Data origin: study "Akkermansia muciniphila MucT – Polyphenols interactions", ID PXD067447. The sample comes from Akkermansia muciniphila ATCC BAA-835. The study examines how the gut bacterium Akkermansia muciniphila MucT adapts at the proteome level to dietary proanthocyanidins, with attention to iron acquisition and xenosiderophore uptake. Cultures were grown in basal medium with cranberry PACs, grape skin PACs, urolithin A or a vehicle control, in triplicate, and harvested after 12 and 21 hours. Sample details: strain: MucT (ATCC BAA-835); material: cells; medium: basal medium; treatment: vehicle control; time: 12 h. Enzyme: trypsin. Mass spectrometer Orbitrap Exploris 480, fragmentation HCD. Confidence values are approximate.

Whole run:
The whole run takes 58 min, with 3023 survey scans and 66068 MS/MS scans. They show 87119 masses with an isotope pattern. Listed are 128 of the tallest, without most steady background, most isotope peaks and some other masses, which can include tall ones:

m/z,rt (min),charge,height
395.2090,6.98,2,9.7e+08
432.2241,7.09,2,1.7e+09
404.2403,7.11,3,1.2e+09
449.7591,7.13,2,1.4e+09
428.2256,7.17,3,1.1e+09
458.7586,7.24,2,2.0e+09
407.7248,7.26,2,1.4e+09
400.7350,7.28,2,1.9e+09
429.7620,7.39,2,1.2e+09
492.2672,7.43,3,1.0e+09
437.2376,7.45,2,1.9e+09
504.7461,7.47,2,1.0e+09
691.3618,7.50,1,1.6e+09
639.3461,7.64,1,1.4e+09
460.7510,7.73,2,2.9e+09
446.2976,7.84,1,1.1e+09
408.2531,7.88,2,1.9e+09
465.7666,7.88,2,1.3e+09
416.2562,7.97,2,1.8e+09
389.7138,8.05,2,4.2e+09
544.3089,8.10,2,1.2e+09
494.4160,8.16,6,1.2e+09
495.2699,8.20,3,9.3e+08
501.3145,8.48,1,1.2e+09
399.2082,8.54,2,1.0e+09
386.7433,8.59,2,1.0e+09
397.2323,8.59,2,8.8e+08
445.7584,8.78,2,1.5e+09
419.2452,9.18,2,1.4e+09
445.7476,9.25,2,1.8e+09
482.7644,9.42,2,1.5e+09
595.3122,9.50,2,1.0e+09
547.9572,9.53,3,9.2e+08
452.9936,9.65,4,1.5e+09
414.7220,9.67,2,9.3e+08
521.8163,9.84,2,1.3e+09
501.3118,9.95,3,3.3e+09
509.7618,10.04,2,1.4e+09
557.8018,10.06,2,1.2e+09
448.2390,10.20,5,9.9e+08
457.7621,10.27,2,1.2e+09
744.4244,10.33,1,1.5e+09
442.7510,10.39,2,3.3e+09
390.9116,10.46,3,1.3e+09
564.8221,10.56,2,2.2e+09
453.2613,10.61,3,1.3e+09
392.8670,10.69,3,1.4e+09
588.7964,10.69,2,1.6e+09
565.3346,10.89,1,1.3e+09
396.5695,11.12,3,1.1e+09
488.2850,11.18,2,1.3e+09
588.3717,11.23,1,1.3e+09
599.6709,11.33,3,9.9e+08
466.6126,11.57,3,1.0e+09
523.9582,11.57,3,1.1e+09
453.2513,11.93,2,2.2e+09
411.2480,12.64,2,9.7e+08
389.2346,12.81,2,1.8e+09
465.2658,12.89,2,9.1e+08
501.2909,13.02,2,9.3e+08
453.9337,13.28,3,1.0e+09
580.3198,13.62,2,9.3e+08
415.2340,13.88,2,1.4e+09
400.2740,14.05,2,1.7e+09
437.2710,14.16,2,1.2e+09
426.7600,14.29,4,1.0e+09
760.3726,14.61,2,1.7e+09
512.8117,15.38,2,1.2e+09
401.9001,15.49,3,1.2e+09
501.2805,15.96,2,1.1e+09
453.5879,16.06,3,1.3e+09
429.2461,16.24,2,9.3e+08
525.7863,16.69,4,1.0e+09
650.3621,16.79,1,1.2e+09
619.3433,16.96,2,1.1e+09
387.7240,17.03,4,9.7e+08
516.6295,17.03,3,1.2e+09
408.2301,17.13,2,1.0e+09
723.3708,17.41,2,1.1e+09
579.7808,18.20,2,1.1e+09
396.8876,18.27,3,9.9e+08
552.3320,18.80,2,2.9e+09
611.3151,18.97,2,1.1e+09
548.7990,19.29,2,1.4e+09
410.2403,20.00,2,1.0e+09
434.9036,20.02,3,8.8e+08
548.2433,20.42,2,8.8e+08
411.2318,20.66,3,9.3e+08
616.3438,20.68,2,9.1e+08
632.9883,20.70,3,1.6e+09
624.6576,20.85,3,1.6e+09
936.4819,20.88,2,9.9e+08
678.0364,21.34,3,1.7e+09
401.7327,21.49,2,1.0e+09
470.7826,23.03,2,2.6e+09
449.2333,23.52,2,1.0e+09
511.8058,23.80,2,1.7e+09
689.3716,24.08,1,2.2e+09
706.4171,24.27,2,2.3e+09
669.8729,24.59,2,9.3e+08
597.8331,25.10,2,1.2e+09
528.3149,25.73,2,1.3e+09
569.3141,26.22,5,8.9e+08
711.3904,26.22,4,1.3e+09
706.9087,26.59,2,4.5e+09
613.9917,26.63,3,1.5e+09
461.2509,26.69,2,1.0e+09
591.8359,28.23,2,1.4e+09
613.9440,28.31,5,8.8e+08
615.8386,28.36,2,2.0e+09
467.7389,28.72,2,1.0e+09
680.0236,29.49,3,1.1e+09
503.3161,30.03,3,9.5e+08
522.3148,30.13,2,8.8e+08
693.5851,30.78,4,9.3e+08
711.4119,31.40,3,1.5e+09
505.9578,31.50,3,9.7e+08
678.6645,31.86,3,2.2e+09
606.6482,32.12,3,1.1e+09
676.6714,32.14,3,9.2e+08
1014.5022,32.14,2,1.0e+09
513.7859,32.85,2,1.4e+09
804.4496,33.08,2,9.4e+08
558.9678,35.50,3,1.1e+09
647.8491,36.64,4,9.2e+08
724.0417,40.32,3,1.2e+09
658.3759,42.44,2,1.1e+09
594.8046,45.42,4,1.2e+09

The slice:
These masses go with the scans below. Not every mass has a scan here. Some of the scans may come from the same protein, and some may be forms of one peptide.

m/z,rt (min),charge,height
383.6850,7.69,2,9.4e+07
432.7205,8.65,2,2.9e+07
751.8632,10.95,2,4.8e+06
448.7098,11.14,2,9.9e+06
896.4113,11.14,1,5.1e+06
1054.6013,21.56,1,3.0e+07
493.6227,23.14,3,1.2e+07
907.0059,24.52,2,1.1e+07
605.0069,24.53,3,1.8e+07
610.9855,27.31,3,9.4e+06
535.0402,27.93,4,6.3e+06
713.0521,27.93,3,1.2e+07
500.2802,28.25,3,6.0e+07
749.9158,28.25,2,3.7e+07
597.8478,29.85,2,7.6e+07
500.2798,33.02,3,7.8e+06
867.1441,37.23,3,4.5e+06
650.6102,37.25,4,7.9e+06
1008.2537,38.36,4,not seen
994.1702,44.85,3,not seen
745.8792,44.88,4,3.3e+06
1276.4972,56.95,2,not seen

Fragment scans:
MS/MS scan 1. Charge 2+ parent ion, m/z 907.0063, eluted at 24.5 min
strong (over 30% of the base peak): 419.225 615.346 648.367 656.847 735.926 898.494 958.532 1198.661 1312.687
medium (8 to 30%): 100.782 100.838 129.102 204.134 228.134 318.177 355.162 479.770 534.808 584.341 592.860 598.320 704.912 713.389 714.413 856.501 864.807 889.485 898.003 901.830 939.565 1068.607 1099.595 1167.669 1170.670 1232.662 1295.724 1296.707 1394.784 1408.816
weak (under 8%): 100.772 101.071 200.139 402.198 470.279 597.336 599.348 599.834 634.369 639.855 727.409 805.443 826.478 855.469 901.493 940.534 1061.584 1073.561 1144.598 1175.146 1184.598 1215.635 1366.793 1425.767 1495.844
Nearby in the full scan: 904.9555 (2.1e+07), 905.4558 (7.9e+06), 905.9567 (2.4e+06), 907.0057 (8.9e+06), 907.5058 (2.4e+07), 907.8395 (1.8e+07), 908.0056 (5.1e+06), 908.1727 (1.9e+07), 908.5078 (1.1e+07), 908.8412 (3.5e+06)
Potential peptides:
1. NLDKRVELMVPVTNGK (prob. 99%)
Source protein: Polyphosphate kinase (ppk, B2UQN5)
Ions assigned: 204.134 -> y2; 318.177 -> y3; 419.225 -> y4; 615.346 -> y6; 714.413 -> y7; 958.532 -> y9; 479.770 -> y9^2; 735.926 -> y13^2; 228.134 -> b2; 855.469 -> b7; 1099.595 -> b9; 1198.661 -> b10; 599.834 -> b10^2; 1295.724 -> b11; 648.367 -> b11^2; 1394.784 -> b12; 1495.844 -> b13; 805.443 -> b14^2; 129.102 -> y1-H2O; 402.198 -> y4-NH3; 597.336 -> y6-H2O; 598.320 -> y6-NH3; 940.534 -> y9-H2O; 727.409 -> y13-NH3^2; 200.139 -> a2; 1170.670 -> a10; 1366.793 -> a12; 898.003 -> parent-H2O^2; 898.494 -> parent-NH3^2

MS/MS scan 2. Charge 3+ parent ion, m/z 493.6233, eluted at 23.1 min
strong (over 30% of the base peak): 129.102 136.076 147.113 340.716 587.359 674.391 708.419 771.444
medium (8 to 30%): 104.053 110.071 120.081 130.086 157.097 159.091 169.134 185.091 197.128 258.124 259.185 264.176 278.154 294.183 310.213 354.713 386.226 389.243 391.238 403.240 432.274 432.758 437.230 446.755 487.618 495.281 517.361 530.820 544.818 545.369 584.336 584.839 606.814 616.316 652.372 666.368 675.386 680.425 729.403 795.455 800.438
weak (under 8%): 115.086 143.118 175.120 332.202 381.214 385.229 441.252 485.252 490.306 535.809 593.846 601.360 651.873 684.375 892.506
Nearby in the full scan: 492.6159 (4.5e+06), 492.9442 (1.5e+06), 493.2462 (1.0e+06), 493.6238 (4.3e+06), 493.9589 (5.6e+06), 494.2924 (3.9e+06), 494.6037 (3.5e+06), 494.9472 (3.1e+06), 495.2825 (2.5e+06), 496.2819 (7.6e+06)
Potential peptides:
1. FRKLYPSPVLMK (prob. 99%)
Source protein: Polyphosphate kinase (ppk, B2UQN5)
Ions assigned: 147.113 -> y1; 278.154 -> y2; 391.238 -> y3; 490.306 -> y4; 587.359 -> y5; 294.183 -> y5^2; 674.391 -> y6; 771.444 -> y7; 386.226 -> y7^2; 432.274 -> b3; 708.419 -> b5; 354.713 -> b5^2; 403.240 -> b6^2; 892.506 -> b7; 446.755 -> b7^2; 495.281 -> b8^2; 544.818 -> b9^2; 601.360 -> b10^2; 129.102 -> y1-H2O; 130.086 -> y1-NH3; 264.176 -> b4-H2O^2; 535.809 -> b9-H2O^2; 680.425 -> a5; 487.618 -> parent-H2O^3; 157.097 -> int. PS-CO; 169.134 -> int. PV-CO; 185.091 -> int. PS; 197.128 -> int. PV; 310.213 -> int. PVL; 381.214 -> int. PSPV; 441.252 -> int. PVLM; 104.053 -> M immonium; 120.081 -> F immonium; 136.076 -> Y immonium

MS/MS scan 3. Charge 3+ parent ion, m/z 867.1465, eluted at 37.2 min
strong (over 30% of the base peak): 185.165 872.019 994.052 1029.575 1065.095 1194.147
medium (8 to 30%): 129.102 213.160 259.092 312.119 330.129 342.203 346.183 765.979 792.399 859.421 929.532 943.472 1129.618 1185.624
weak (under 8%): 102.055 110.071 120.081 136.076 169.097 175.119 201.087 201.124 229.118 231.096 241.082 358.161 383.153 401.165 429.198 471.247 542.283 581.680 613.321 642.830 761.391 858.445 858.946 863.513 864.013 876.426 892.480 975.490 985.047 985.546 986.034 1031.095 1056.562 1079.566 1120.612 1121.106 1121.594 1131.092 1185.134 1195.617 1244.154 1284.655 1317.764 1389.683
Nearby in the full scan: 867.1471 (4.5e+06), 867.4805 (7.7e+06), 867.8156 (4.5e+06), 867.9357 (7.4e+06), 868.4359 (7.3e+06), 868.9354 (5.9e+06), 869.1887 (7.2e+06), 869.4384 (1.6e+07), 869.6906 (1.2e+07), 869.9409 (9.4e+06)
Potential peptides:
1. LVEEAAEDPDVIAIKQVLYRTAR (prob. 90%)
Source protein: Polyphosphate kinase (ppk, B2UQN5)
Ions assigned: 175.119 -> y1; 765.979 -> y13^2; 872.019 -> y15^2; 929.532 -> y16^2; 994.052 -> y17^2; 1029.575 -> y18^2; 1065.095 -> y19^2; 1129.618 -> y20^2; 1194.147 -> y21^2; 213.160 -> b2; 342.203 -> b3; 471.247 -> b4; 542.283 -> b5; 613.321 -> b6; 863.513 -> y15-NH3^2; 985.047 -> y17-H2O^2; 985.546 -> y17-NH3^2; 1120.612 -> y20-H2O^2; 1121.106 -> y20-NH3^2; 1185.134 -> y21-H2O^2; 1185.624 -> y21-NH3^2; 185.165 -> a2; 201.087 -> int. EA; 201.124 -> int. VE-CO; 229.118 -> int. VE; 231.096 -> int. EE-CO; 241.082 -> int. EE-H2O; 259.092 -> int. EE; 312.119 -> int. EEA-H2O; 330.129 -> int. EEA; 358.161 -> int. VEE; 401.165 -> int. EEAA; 429.198 -> int. VEEA; 102.055 -> E immonium; 136.076 -> Y immonium; 864.013 -> y15-NH3^2 iso1
Probably co-isolated: RMLQEAVDALFDNGR, 2+, precursor 867.94. Ions: 346.183 -> y3; 792.399 -> y7; 943.472 -> b8; 1389.683 -> b12

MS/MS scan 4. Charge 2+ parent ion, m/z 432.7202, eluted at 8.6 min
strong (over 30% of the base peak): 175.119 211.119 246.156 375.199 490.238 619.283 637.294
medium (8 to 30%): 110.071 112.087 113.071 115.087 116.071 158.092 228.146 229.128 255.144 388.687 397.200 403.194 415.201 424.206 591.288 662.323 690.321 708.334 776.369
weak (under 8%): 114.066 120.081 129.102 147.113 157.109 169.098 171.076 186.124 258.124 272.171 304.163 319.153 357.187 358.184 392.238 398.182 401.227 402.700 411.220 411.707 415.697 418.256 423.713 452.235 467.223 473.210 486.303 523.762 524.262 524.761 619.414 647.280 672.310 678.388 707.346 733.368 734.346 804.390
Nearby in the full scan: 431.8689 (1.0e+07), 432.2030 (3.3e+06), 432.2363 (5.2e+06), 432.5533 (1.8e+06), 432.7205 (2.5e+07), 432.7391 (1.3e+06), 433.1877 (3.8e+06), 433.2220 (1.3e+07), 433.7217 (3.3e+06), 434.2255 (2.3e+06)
Potential peptides:
1. ARFDEAR (prob. 98%)
Source protein: Polyphosphate kinase (ppk, B2UQN5)
Ions assigned: 175.119 -> y1; 246.156 -> y2; 375.199 -> y3; 637.294 -> y5; 319.153 -> y5^2; 397.200 -> y6^2; 228.146 -> b2; 490.238 -> b4; 619.283 -> b5; 690.321 -> b6; 157.109 -> y1-H2O; 158.092 -> y1-NH3; 229.128 -> y2-NH3; 357.187 -> y3-H2O; 776.369 -> y6-NH3; 388.687 -> y6-NH3^2; 211.119 -> b2-NH3; 358.184 -> b3-NH3; 473.210 -> b4-NH3; 672.310 -> b6-H2O; 591.288 -> a5; 662.323 -> a6; 423.713 -> parent-H2O^2; 424.206 -> parent-NH3^2; 112.087 -> R-NH3 immonium; 120.081 -> F immonium

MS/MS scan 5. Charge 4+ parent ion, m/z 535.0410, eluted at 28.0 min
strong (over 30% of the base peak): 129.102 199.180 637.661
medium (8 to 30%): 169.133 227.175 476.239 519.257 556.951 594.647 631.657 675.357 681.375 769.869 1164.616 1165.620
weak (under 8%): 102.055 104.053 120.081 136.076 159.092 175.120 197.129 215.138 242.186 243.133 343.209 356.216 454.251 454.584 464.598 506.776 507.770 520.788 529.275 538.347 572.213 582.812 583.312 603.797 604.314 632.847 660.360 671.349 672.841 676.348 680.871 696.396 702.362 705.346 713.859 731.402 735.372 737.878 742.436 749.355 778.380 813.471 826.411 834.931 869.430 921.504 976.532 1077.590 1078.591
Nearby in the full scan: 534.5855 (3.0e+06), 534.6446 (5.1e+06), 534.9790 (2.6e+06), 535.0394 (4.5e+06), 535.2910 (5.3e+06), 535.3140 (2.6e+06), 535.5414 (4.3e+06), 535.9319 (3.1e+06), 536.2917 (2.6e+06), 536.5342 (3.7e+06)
Potential peptides:
1. LIELIEGEAERARQGEPAR (prob. 99%)
Source protein: Polyphosphate kinase (ppk, B2UQN5)
Ions assigned: 175.120 -> y1; 343.209 -> y3; 529.275 -> y5; 520.788 -> y9^2; 713.859 -> y13^2; 476.239 -> y13^3; 778.380 -> y14^2; 519.257 -> y14^3; 834.931 -> y15^2; 556.951 -> y15^3; 594.647 -> y16^3; 637.661 -> y17^3; 675.357 -> y18^3; 227.175 -> b2; 356.216 -> b3; 676.348 -> y12-H2O^2; 705.346 -> y13-NH3^2; 769.869 -> y14-NH3^2; 826.411 -> y15-NH3^2; 199.180 -> a2; 215.138 -> int. IE-CO; 243.133 -> int. IE; 102.055 -> E immonium

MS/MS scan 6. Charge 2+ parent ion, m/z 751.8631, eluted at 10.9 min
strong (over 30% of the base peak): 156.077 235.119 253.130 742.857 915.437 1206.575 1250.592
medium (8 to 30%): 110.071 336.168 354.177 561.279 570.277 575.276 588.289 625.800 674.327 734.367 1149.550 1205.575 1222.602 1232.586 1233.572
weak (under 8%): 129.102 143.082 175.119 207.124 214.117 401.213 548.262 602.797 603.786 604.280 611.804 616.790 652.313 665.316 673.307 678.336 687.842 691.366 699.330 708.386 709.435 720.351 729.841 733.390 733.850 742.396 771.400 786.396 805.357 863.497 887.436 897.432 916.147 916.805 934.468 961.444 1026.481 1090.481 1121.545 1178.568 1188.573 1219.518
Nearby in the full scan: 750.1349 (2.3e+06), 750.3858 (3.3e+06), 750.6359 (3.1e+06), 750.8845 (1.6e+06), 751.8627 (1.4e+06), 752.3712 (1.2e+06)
Potential peptides:
1. ERQQMLEPHTPH (prob. 99%)
Source protein: Polyphosphate kinase (ppk, B2UQN5)
Ions assigned: 156.077 -> y1; 253.130 -> y2; 354.177 -> y3; 588.289 -> y5; 673.307 -> b5; 786.396 -> b6; 915.437 -> b7; 1149.550 -> b9; 575.276 -> b9^2; 1250.592 -> b10; 625.800 -> b10^2; 674.327 -> b11^2; 235.119 -> y2-H2O; 336.168 -> y3-H2O; 570.277 -> y5-H2O; 678.336 -> y11-H2O^2; 897.432 -> b7-H2O; 1232.586 -> b10-H2O; 1233.572 -> b10-NH3; 616.790 -> b10-H2O^2; 665.316 -> b11-H2O^2; 887.436 -> a7; 1121.545 -> a9; 1222.602 -> a10; 742.857 -> parent-H2O^2; 110.071 -> H immonium
Probably co-isolated: AAAAEEGVQEM[+15.9949]PER, 2+, precursor 752.34. Ions: 143.082 -> b2; 175.119 -> y1; 214.117 -> b3; 401.213 -> y3; 699.330 -> b8; 961.444 -> y8; 1090.481 -> y9; 1219.518 -> y10

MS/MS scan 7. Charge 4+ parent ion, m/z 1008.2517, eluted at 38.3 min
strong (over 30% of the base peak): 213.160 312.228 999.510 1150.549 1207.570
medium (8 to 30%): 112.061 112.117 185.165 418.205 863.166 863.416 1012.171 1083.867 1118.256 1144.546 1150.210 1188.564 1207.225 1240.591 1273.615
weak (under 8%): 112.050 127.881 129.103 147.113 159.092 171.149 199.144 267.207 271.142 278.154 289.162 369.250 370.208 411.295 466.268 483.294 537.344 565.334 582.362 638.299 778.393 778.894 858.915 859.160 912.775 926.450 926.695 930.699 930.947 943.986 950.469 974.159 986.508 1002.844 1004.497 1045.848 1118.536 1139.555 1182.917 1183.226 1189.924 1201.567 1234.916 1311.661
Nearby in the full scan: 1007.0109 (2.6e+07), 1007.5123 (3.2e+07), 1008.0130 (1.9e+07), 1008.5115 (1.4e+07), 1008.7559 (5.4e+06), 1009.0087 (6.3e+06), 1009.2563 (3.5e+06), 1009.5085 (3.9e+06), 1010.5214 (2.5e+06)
Potential peptides: no confident match

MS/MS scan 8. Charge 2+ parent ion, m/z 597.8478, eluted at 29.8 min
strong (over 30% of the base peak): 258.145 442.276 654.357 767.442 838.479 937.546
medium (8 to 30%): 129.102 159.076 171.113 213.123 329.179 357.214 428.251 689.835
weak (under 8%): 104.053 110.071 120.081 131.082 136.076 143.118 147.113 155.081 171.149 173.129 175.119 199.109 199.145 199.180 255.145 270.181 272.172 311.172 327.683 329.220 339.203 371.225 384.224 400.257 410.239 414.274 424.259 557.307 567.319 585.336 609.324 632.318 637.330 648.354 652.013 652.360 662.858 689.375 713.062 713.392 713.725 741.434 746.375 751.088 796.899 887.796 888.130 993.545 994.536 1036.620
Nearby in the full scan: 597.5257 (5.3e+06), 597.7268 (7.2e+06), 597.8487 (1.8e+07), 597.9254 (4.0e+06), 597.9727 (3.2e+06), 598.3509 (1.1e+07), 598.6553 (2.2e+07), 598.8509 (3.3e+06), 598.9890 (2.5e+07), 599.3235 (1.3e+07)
Potential peptides:
1. ASVVALPDGLPR (prob. 65%)
2. SAVVALPDGLPR (prob. 20%)
Ions assigned under the best match: 175.119 -> y1; 272.172 -> y2; 442.276 -> y4; 557.307 -> y5; 654.357 -> y6; 327.683 -> y6^2; 767.442 -> y7; 384.224 -> y7^2; 838.479 -> y8; 937.546 -> y9; 1036.620 -> y10; 159.076 -> b2; 258.145 -> b3; 357.214 -> b4; 428.251 -> b5; 255.145 -> y2-NH3; 637.330 -> y6-NH3; 339.203 -> b4-H2O; 410.239 -> b5-H2O; 131.082 -> a2; 329.220 -> a4; 400.257 -> a5; 143.118 -> int. VA-CO; 171.113 -> int. VA; 171.149 -> int. VV-CO; 199.145 -> int. VV; 270.181 -> int. VVA

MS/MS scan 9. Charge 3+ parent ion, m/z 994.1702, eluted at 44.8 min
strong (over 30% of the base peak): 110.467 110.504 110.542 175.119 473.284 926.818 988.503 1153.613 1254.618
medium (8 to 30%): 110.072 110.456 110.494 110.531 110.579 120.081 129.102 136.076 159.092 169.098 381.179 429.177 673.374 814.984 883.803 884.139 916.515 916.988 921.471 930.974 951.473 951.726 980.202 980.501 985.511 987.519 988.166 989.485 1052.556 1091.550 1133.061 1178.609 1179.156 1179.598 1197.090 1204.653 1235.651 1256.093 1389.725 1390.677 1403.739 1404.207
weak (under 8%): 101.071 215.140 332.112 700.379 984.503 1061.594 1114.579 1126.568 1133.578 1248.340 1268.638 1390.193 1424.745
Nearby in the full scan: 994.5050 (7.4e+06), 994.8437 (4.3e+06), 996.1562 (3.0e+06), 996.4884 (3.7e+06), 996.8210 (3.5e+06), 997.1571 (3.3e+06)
Potential peptides:
1. SDEYINRELSWLEFNQRVLDQAVR (prob. 90%)
Source protein: Polyphosphate kinase (ppk, B2UQN5)
Ions assigned: 175.119 -> y1; 473.284 -> y4; 673.374 -> y11^2; 930.974 -> y15^2; 987.519 -> y16^2; 883.803 -> y21^3; 1389.725 -> y22^2; 926.818 -> y22^3; 332.112 -> b3; 1197.090 -> b19^2; 1254.618 -> b20^2; 1178.609 -> y19-NH3^2; 988.166 -> parent-H2O^3; 988.503 -> parent-NH3^3; 101.071 -> Q immonium; 120.081 -> F immonium; 136.076 -> Y immonium; 159.092 -> W immonium; 884.139 -> y21^3 iso1

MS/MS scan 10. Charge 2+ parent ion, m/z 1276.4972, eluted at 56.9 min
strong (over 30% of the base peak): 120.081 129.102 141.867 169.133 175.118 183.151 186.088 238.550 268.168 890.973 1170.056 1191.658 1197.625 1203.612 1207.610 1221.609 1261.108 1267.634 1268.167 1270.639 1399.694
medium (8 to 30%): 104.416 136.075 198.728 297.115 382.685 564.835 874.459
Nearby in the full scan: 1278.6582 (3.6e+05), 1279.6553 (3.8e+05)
Potential peptides: not identified

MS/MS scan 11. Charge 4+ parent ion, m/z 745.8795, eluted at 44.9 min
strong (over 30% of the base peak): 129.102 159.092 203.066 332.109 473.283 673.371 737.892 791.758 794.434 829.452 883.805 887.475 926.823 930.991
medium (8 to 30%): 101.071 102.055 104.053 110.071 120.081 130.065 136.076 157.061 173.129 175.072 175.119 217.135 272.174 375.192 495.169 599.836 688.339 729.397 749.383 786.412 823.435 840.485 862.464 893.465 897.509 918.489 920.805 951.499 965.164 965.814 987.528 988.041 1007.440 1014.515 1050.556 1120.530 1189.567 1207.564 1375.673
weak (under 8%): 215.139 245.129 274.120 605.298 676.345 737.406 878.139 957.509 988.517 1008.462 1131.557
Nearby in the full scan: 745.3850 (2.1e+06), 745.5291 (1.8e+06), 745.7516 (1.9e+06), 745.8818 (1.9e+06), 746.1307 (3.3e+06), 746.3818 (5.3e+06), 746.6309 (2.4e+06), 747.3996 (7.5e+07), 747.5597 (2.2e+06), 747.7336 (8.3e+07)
Same neutral mass as scan 9, in a different charge state and at about the same time. Shared peaks include scan 9's b3, y1, y4, y11^2, y15^2, y16^2, y21^3 and y22^3.
Potential peptides:
1. SDEYINRELSWLEFNQRVLDQAVR (prob. 99%)
Source protein: Polyphosphate kinase (ppk, B2UQN5)
Ions assigned: 175.119 -> y1; 473.283 -> y4; 599.836 -> y10^2; 673.371 -> y11^2; 737.892 -> y12^2; 794.434 -> y13^2; 887.475 -> y14^2; 930.991 -> y15^2; 987.528 -> y16^2; 791.758 -> y19^3; 829.452 -> y20^3; 883.805 -> y21^3; 926.823 -> y22^3; 965.164 -> y23^3; 203.066 -> b2; 332.109 -> b3; 495.169 -> b4; 1007.440 -> b8; 1120.530 -> b9; 1207.564 -> b10; 1131.557 -> b18-H2O^2; 175.072 -> a2; 274.120 -> int. SW; 101.071 -> Q immonium; 102.055 -> E immonium; 120.081 -> F immonium; 136.076 -> Y immonium; 159.092 -> W immonium

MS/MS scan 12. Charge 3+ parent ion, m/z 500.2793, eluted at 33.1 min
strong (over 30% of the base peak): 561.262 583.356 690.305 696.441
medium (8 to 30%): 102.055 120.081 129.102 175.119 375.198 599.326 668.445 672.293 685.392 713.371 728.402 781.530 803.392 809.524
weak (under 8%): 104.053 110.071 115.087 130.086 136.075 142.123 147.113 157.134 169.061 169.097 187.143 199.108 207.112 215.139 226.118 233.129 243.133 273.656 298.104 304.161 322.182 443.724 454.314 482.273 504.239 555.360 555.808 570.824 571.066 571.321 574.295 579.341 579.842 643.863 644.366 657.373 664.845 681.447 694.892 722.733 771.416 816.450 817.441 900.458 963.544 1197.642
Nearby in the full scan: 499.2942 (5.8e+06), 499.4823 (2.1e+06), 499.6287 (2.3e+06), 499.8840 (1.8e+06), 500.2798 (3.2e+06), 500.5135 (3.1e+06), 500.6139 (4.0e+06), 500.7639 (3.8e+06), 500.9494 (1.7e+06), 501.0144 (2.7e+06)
Potential peptides:
1. ARLIELIEGEAER (prob. 99%)
Source protein: Polyphosphate kinase (ppk, B2UQN5)
Ions assigned: 175.119 -> y1; 304.161 -> y2; 375.198 -> y3; 504.239 -> y4; 561.262 -> y5; 690.305 -> y6; 803.392 -> y7; 454.314 -> b4; 583.356 -> b5; 696.441 -> b6; 809.524 -> b7; 672.293 -> y6-H2O; 555.360 -> a5; 668.445 -> a6; 781.530 -> a7; 215.139 -> int. IE-CO; 243.133 -> int. IE; 102.055 -> E immonium

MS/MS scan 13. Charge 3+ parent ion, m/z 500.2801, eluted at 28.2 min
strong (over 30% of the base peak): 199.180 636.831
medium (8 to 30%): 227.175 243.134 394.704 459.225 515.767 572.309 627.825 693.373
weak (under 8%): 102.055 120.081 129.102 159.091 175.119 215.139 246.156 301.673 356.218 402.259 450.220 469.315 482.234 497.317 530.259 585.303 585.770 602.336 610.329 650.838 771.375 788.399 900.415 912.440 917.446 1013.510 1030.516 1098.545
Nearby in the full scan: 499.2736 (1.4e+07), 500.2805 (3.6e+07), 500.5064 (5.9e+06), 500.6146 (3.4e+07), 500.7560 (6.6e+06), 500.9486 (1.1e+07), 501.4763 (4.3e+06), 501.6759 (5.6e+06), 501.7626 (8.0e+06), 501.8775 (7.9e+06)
Relative to scan 5, the neutral mass is about 638.32 Da lighter. Recurring here: that scan's b2, b3 and y1. Shifted by that mass, divided by the ion's charge: scan 5's y13^2 to 394.704 (y7^2 here), y14^2 to 459.225 (y8^2 here), y15^2 to 515.767 (y9^2 here).
Potential peptides:
1. LIELIEGEAERAR (prob. 99%)
Source protein: Polyphosphate kinase (ppk, B2UQN5)
Ions assigned: 175.119 -> y1; 246.156 -> y2; 402.259 -> y3; 602.336 -> y5; 301.673 -> y5^2; 788.399 -> y7; 394.704 -> y7^2; 917.446 -> y8; 459.225 -> y8^2; 515.767 -> y9^2; 572.309 -> y10^2; 636.831 -> y11^2; 693.373 -> y12^2; 227.175 -> b2; 356.218 -> b3; 771.375 -> y7-NH3; 900.415 -> y8-NH3; 450.220 -> y8-H2O^2; 1013.510 -> y9-NH3; 627.825 -> y11-H2O^2; 199.180 -> a2; 215.139 -> int. IE-CO; 243.134 -> int. IE; 102.055 -> E immonium

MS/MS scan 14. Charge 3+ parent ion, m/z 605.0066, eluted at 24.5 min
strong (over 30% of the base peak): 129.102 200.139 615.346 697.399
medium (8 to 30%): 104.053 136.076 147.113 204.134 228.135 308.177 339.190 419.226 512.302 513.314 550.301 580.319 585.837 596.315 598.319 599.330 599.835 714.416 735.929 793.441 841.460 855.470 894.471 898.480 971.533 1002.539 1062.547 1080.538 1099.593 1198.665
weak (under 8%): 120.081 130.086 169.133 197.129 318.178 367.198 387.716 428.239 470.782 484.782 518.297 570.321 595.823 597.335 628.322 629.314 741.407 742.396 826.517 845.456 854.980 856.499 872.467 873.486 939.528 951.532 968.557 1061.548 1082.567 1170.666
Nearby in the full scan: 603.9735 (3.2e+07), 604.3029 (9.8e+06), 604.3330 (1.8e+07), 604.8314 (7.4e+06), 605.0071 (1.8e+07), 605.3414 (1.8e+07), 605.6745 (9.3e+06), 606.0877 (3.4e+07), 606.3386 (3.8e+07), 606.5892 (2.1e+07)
The same neutral mass as scan 1, at another charge and at about the same time. Recurring here: that scan's b10, b10^2, y2, y3, y4, y6, y7 and y13^2.
Potential peptides:
1. NLDKRVELMVPVTNGK (prob. 99%)
Source protein: Polyphosphate kinase (ppk, B2UQN5)
Ions assigned: 147.113 -> y1; 204.134 -> y2; 318.178 -> y3; 419.226 -> y4; 518.297 -> y5; 615.346 -> y6; 308.177 -> y6^2; 714.416 -> y7; 845.456 -> y8; 735.929 -> y13^2; 793.441 -> y14^2; 228.135 -> b2; 855.470 -> b7; 428.239 -> b7^2; 968.557 -> b8; 484.782 -> b8^2; 1099.593 -> b9; 550.301 -> b9^2; 1198.665 -> b10; 599.835 -> b10^2; 129.102 -> y1-H2O; 130.086 -> y1-NH3; 597.335 -> y6-H2O; 598.319 -> y6-NH3; 951.532 -> b8-NH3; 1082.567 -> b9-NH3; 200.139 -> a2; 1170.666 -> a10; 599.330 -> parent-NH3^3; 169.133 -> int. VP-CO; 197.129 -> int. VP; 104.053 -> M immonium
Probably co-isolated: APRPSAPPVELPSPAVAR, 3+, precursor 604.68. Ions: 513.314 -> y5; 580.319 -> b6; 697.399 -> y7; 939.528 -> y9; 1002.539 -> b10

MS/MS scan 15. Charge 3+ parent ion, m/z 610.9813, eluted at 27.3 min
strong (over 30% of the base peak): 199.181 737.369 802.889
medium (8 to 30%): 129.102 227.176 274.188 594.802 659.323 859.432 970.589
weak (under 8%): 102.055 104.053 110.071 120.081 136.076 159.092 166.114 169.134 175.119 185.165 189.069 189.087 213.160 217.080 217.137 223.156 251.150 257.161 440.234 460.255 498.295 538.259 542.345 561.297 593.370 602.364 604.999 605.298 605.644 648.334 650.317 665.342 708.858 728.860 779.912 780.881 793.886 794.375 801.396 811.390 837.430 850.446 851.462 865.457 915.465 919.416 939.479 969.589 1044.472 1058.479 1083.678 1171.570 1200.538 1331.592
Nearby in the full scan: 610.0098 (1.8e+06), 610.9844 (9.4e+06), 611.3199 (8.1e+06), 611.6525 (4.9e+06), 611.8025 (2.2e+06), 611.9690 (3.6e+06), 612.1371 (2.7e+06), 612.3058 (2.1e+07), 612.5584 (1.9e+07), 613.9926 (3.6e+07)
Potential peptides:
1. LLMGVELRDNETGEVR (prob. 90%)
Source protein: Polyphosphate kinase (ppk, B2UQN5)
Ions assigned: 175.119 -> y1; 274.188 -> y2; 460.255 -> y4; 561.297 -> y5; 919.416 -> y8; 538.259 -> y9^2; 594.802 -> y10^2; 659.323 -> y11^2; 708.858 -> y12^2; 737.369 -> y13^2; 802.889 -> y14^2; 859.432 -> y15^2; 227.176 -> b2; 257.161 -> y2-NH3; 1058.479 -> y9-NH3; 1171.570 -> y10-NH3; 650.317 -> y11-H2O^2; 728.860 -> y13-NH3^2; 793.886 -> y14-H2O^2; 794.375 -> y14-NH3^2; 199.181 -> a2; 189.069 -> int. MG; 102.055 -> E immonium; 104.053 -> M immonium

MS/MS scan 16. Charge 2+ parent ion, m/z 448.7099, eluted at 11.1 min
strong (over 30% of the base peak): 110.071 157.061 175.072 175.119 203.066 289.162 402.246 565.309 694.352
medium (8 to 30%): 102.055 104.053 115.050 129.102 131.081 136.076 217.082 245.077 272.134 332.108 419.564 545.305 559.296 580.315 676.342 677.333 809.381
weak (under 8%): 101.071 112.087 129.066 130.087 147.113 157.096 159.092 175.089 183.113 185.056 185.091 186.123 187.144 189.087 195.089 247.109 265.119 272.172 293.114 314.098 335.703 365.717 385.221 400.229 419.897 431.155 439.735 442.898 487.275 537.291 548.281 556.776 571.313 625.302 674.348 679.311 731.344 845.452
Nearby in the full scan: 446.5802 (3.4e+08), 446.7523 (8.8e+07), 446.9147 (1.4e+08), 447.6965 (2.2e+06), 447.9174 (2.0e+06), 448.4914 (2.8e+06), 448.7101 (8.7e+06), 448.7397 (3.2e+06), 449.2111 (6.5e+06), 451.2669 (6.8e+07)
Compared with scan 11, the neutral mass is about 2084.08 Da lighter. The peaks in common include that scan's b2, b3 and y1.
Potential peptides:
1. SDEYINR (prob. 99%)
Source protein: Polyphosphate kinase (ppk, B2UQN5)
Ions assigned: 175.119 -> y1; 289.162 -> y2; 402.246 -> y3; 565.309 -> y4; 694.352 -> y5; 809.381 -> y6; 203.066 -> b2; 332.108 -> b3; 272.134 -> y2-NH3; 385.221 -> y3-NH3; 548.281 -> y4-NH3; 676.342 -> y5-H2O; 185.056 -> b2-H2O; 314.098 -> b3-H2O; 175.072 -> a2; 217.082 -> int. DE-CO; 245.077 -> int. DE; 265.119 -> int. EY-CO; 293.114 -> int. EY; 102.055 -> E immonium; 112.087 -> R-NH3 immonium; 136.076 -> Y immonium

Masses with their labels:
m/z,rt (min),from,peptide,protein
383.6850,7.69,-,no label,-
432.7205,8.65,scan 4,ARFDEAR,ppk
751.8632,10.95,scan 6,ERQQMLEPHTPH,ppk
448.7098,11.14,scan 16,SDEYINR,ppk
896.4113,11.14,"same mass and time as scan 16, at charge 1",SDEYINR,ppk
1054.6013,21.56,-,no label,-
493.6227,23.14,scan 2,FRKLYPSPVLMK,ppk
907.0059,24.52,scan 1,NLDKRVELMVPVTNGK,ppk
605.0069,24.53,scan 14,NLDKRVELMVPVTNGK,ppk
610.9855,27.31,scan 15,LLMGVELRDNETGEVR,ppk
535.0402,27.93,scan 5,LIELIEGEAERARQGEPAR,ppk
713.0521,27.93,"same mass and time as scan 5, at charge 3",LIELIEGEAERARQGEPAR,ppk
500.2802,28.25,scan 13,LIELIEGEAERAR,ppk
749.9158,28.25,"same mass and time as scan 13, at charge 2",LIELIEGEAERAR,ppk
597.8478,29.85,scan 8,ASVVALPDGLPR (uncertain),-
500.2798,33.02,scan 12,ARLIELIEGEAER,ppk
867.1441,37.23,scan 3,LVEEAAEDPDVIAIKQVLYRTAR,ppk
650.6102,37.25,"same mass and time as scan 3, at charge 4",LVEEAAEDPDVIAIKQVLYRTAR,ppk
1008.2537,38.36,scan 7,no label,-
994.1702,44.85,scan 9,SDEYINRELSWLEFNQRVLDQAVR,ppk
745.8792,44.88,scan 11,SDEYINRELSWLEFNQRVLDQAVR,ppk
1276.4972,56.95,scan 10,no label,-

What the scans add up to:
- Scans 1, 2, 3, 4, 5, 6, 9, 11, 12, 13, 14, 15 and 16: 11 peptides of Polyphosphate kinase (ppk, B2UQN5). These scans cover residues 2-25, 154-169, 348-370, 396-402, 492-524, 609-624 and 684-695 of its 695 residues.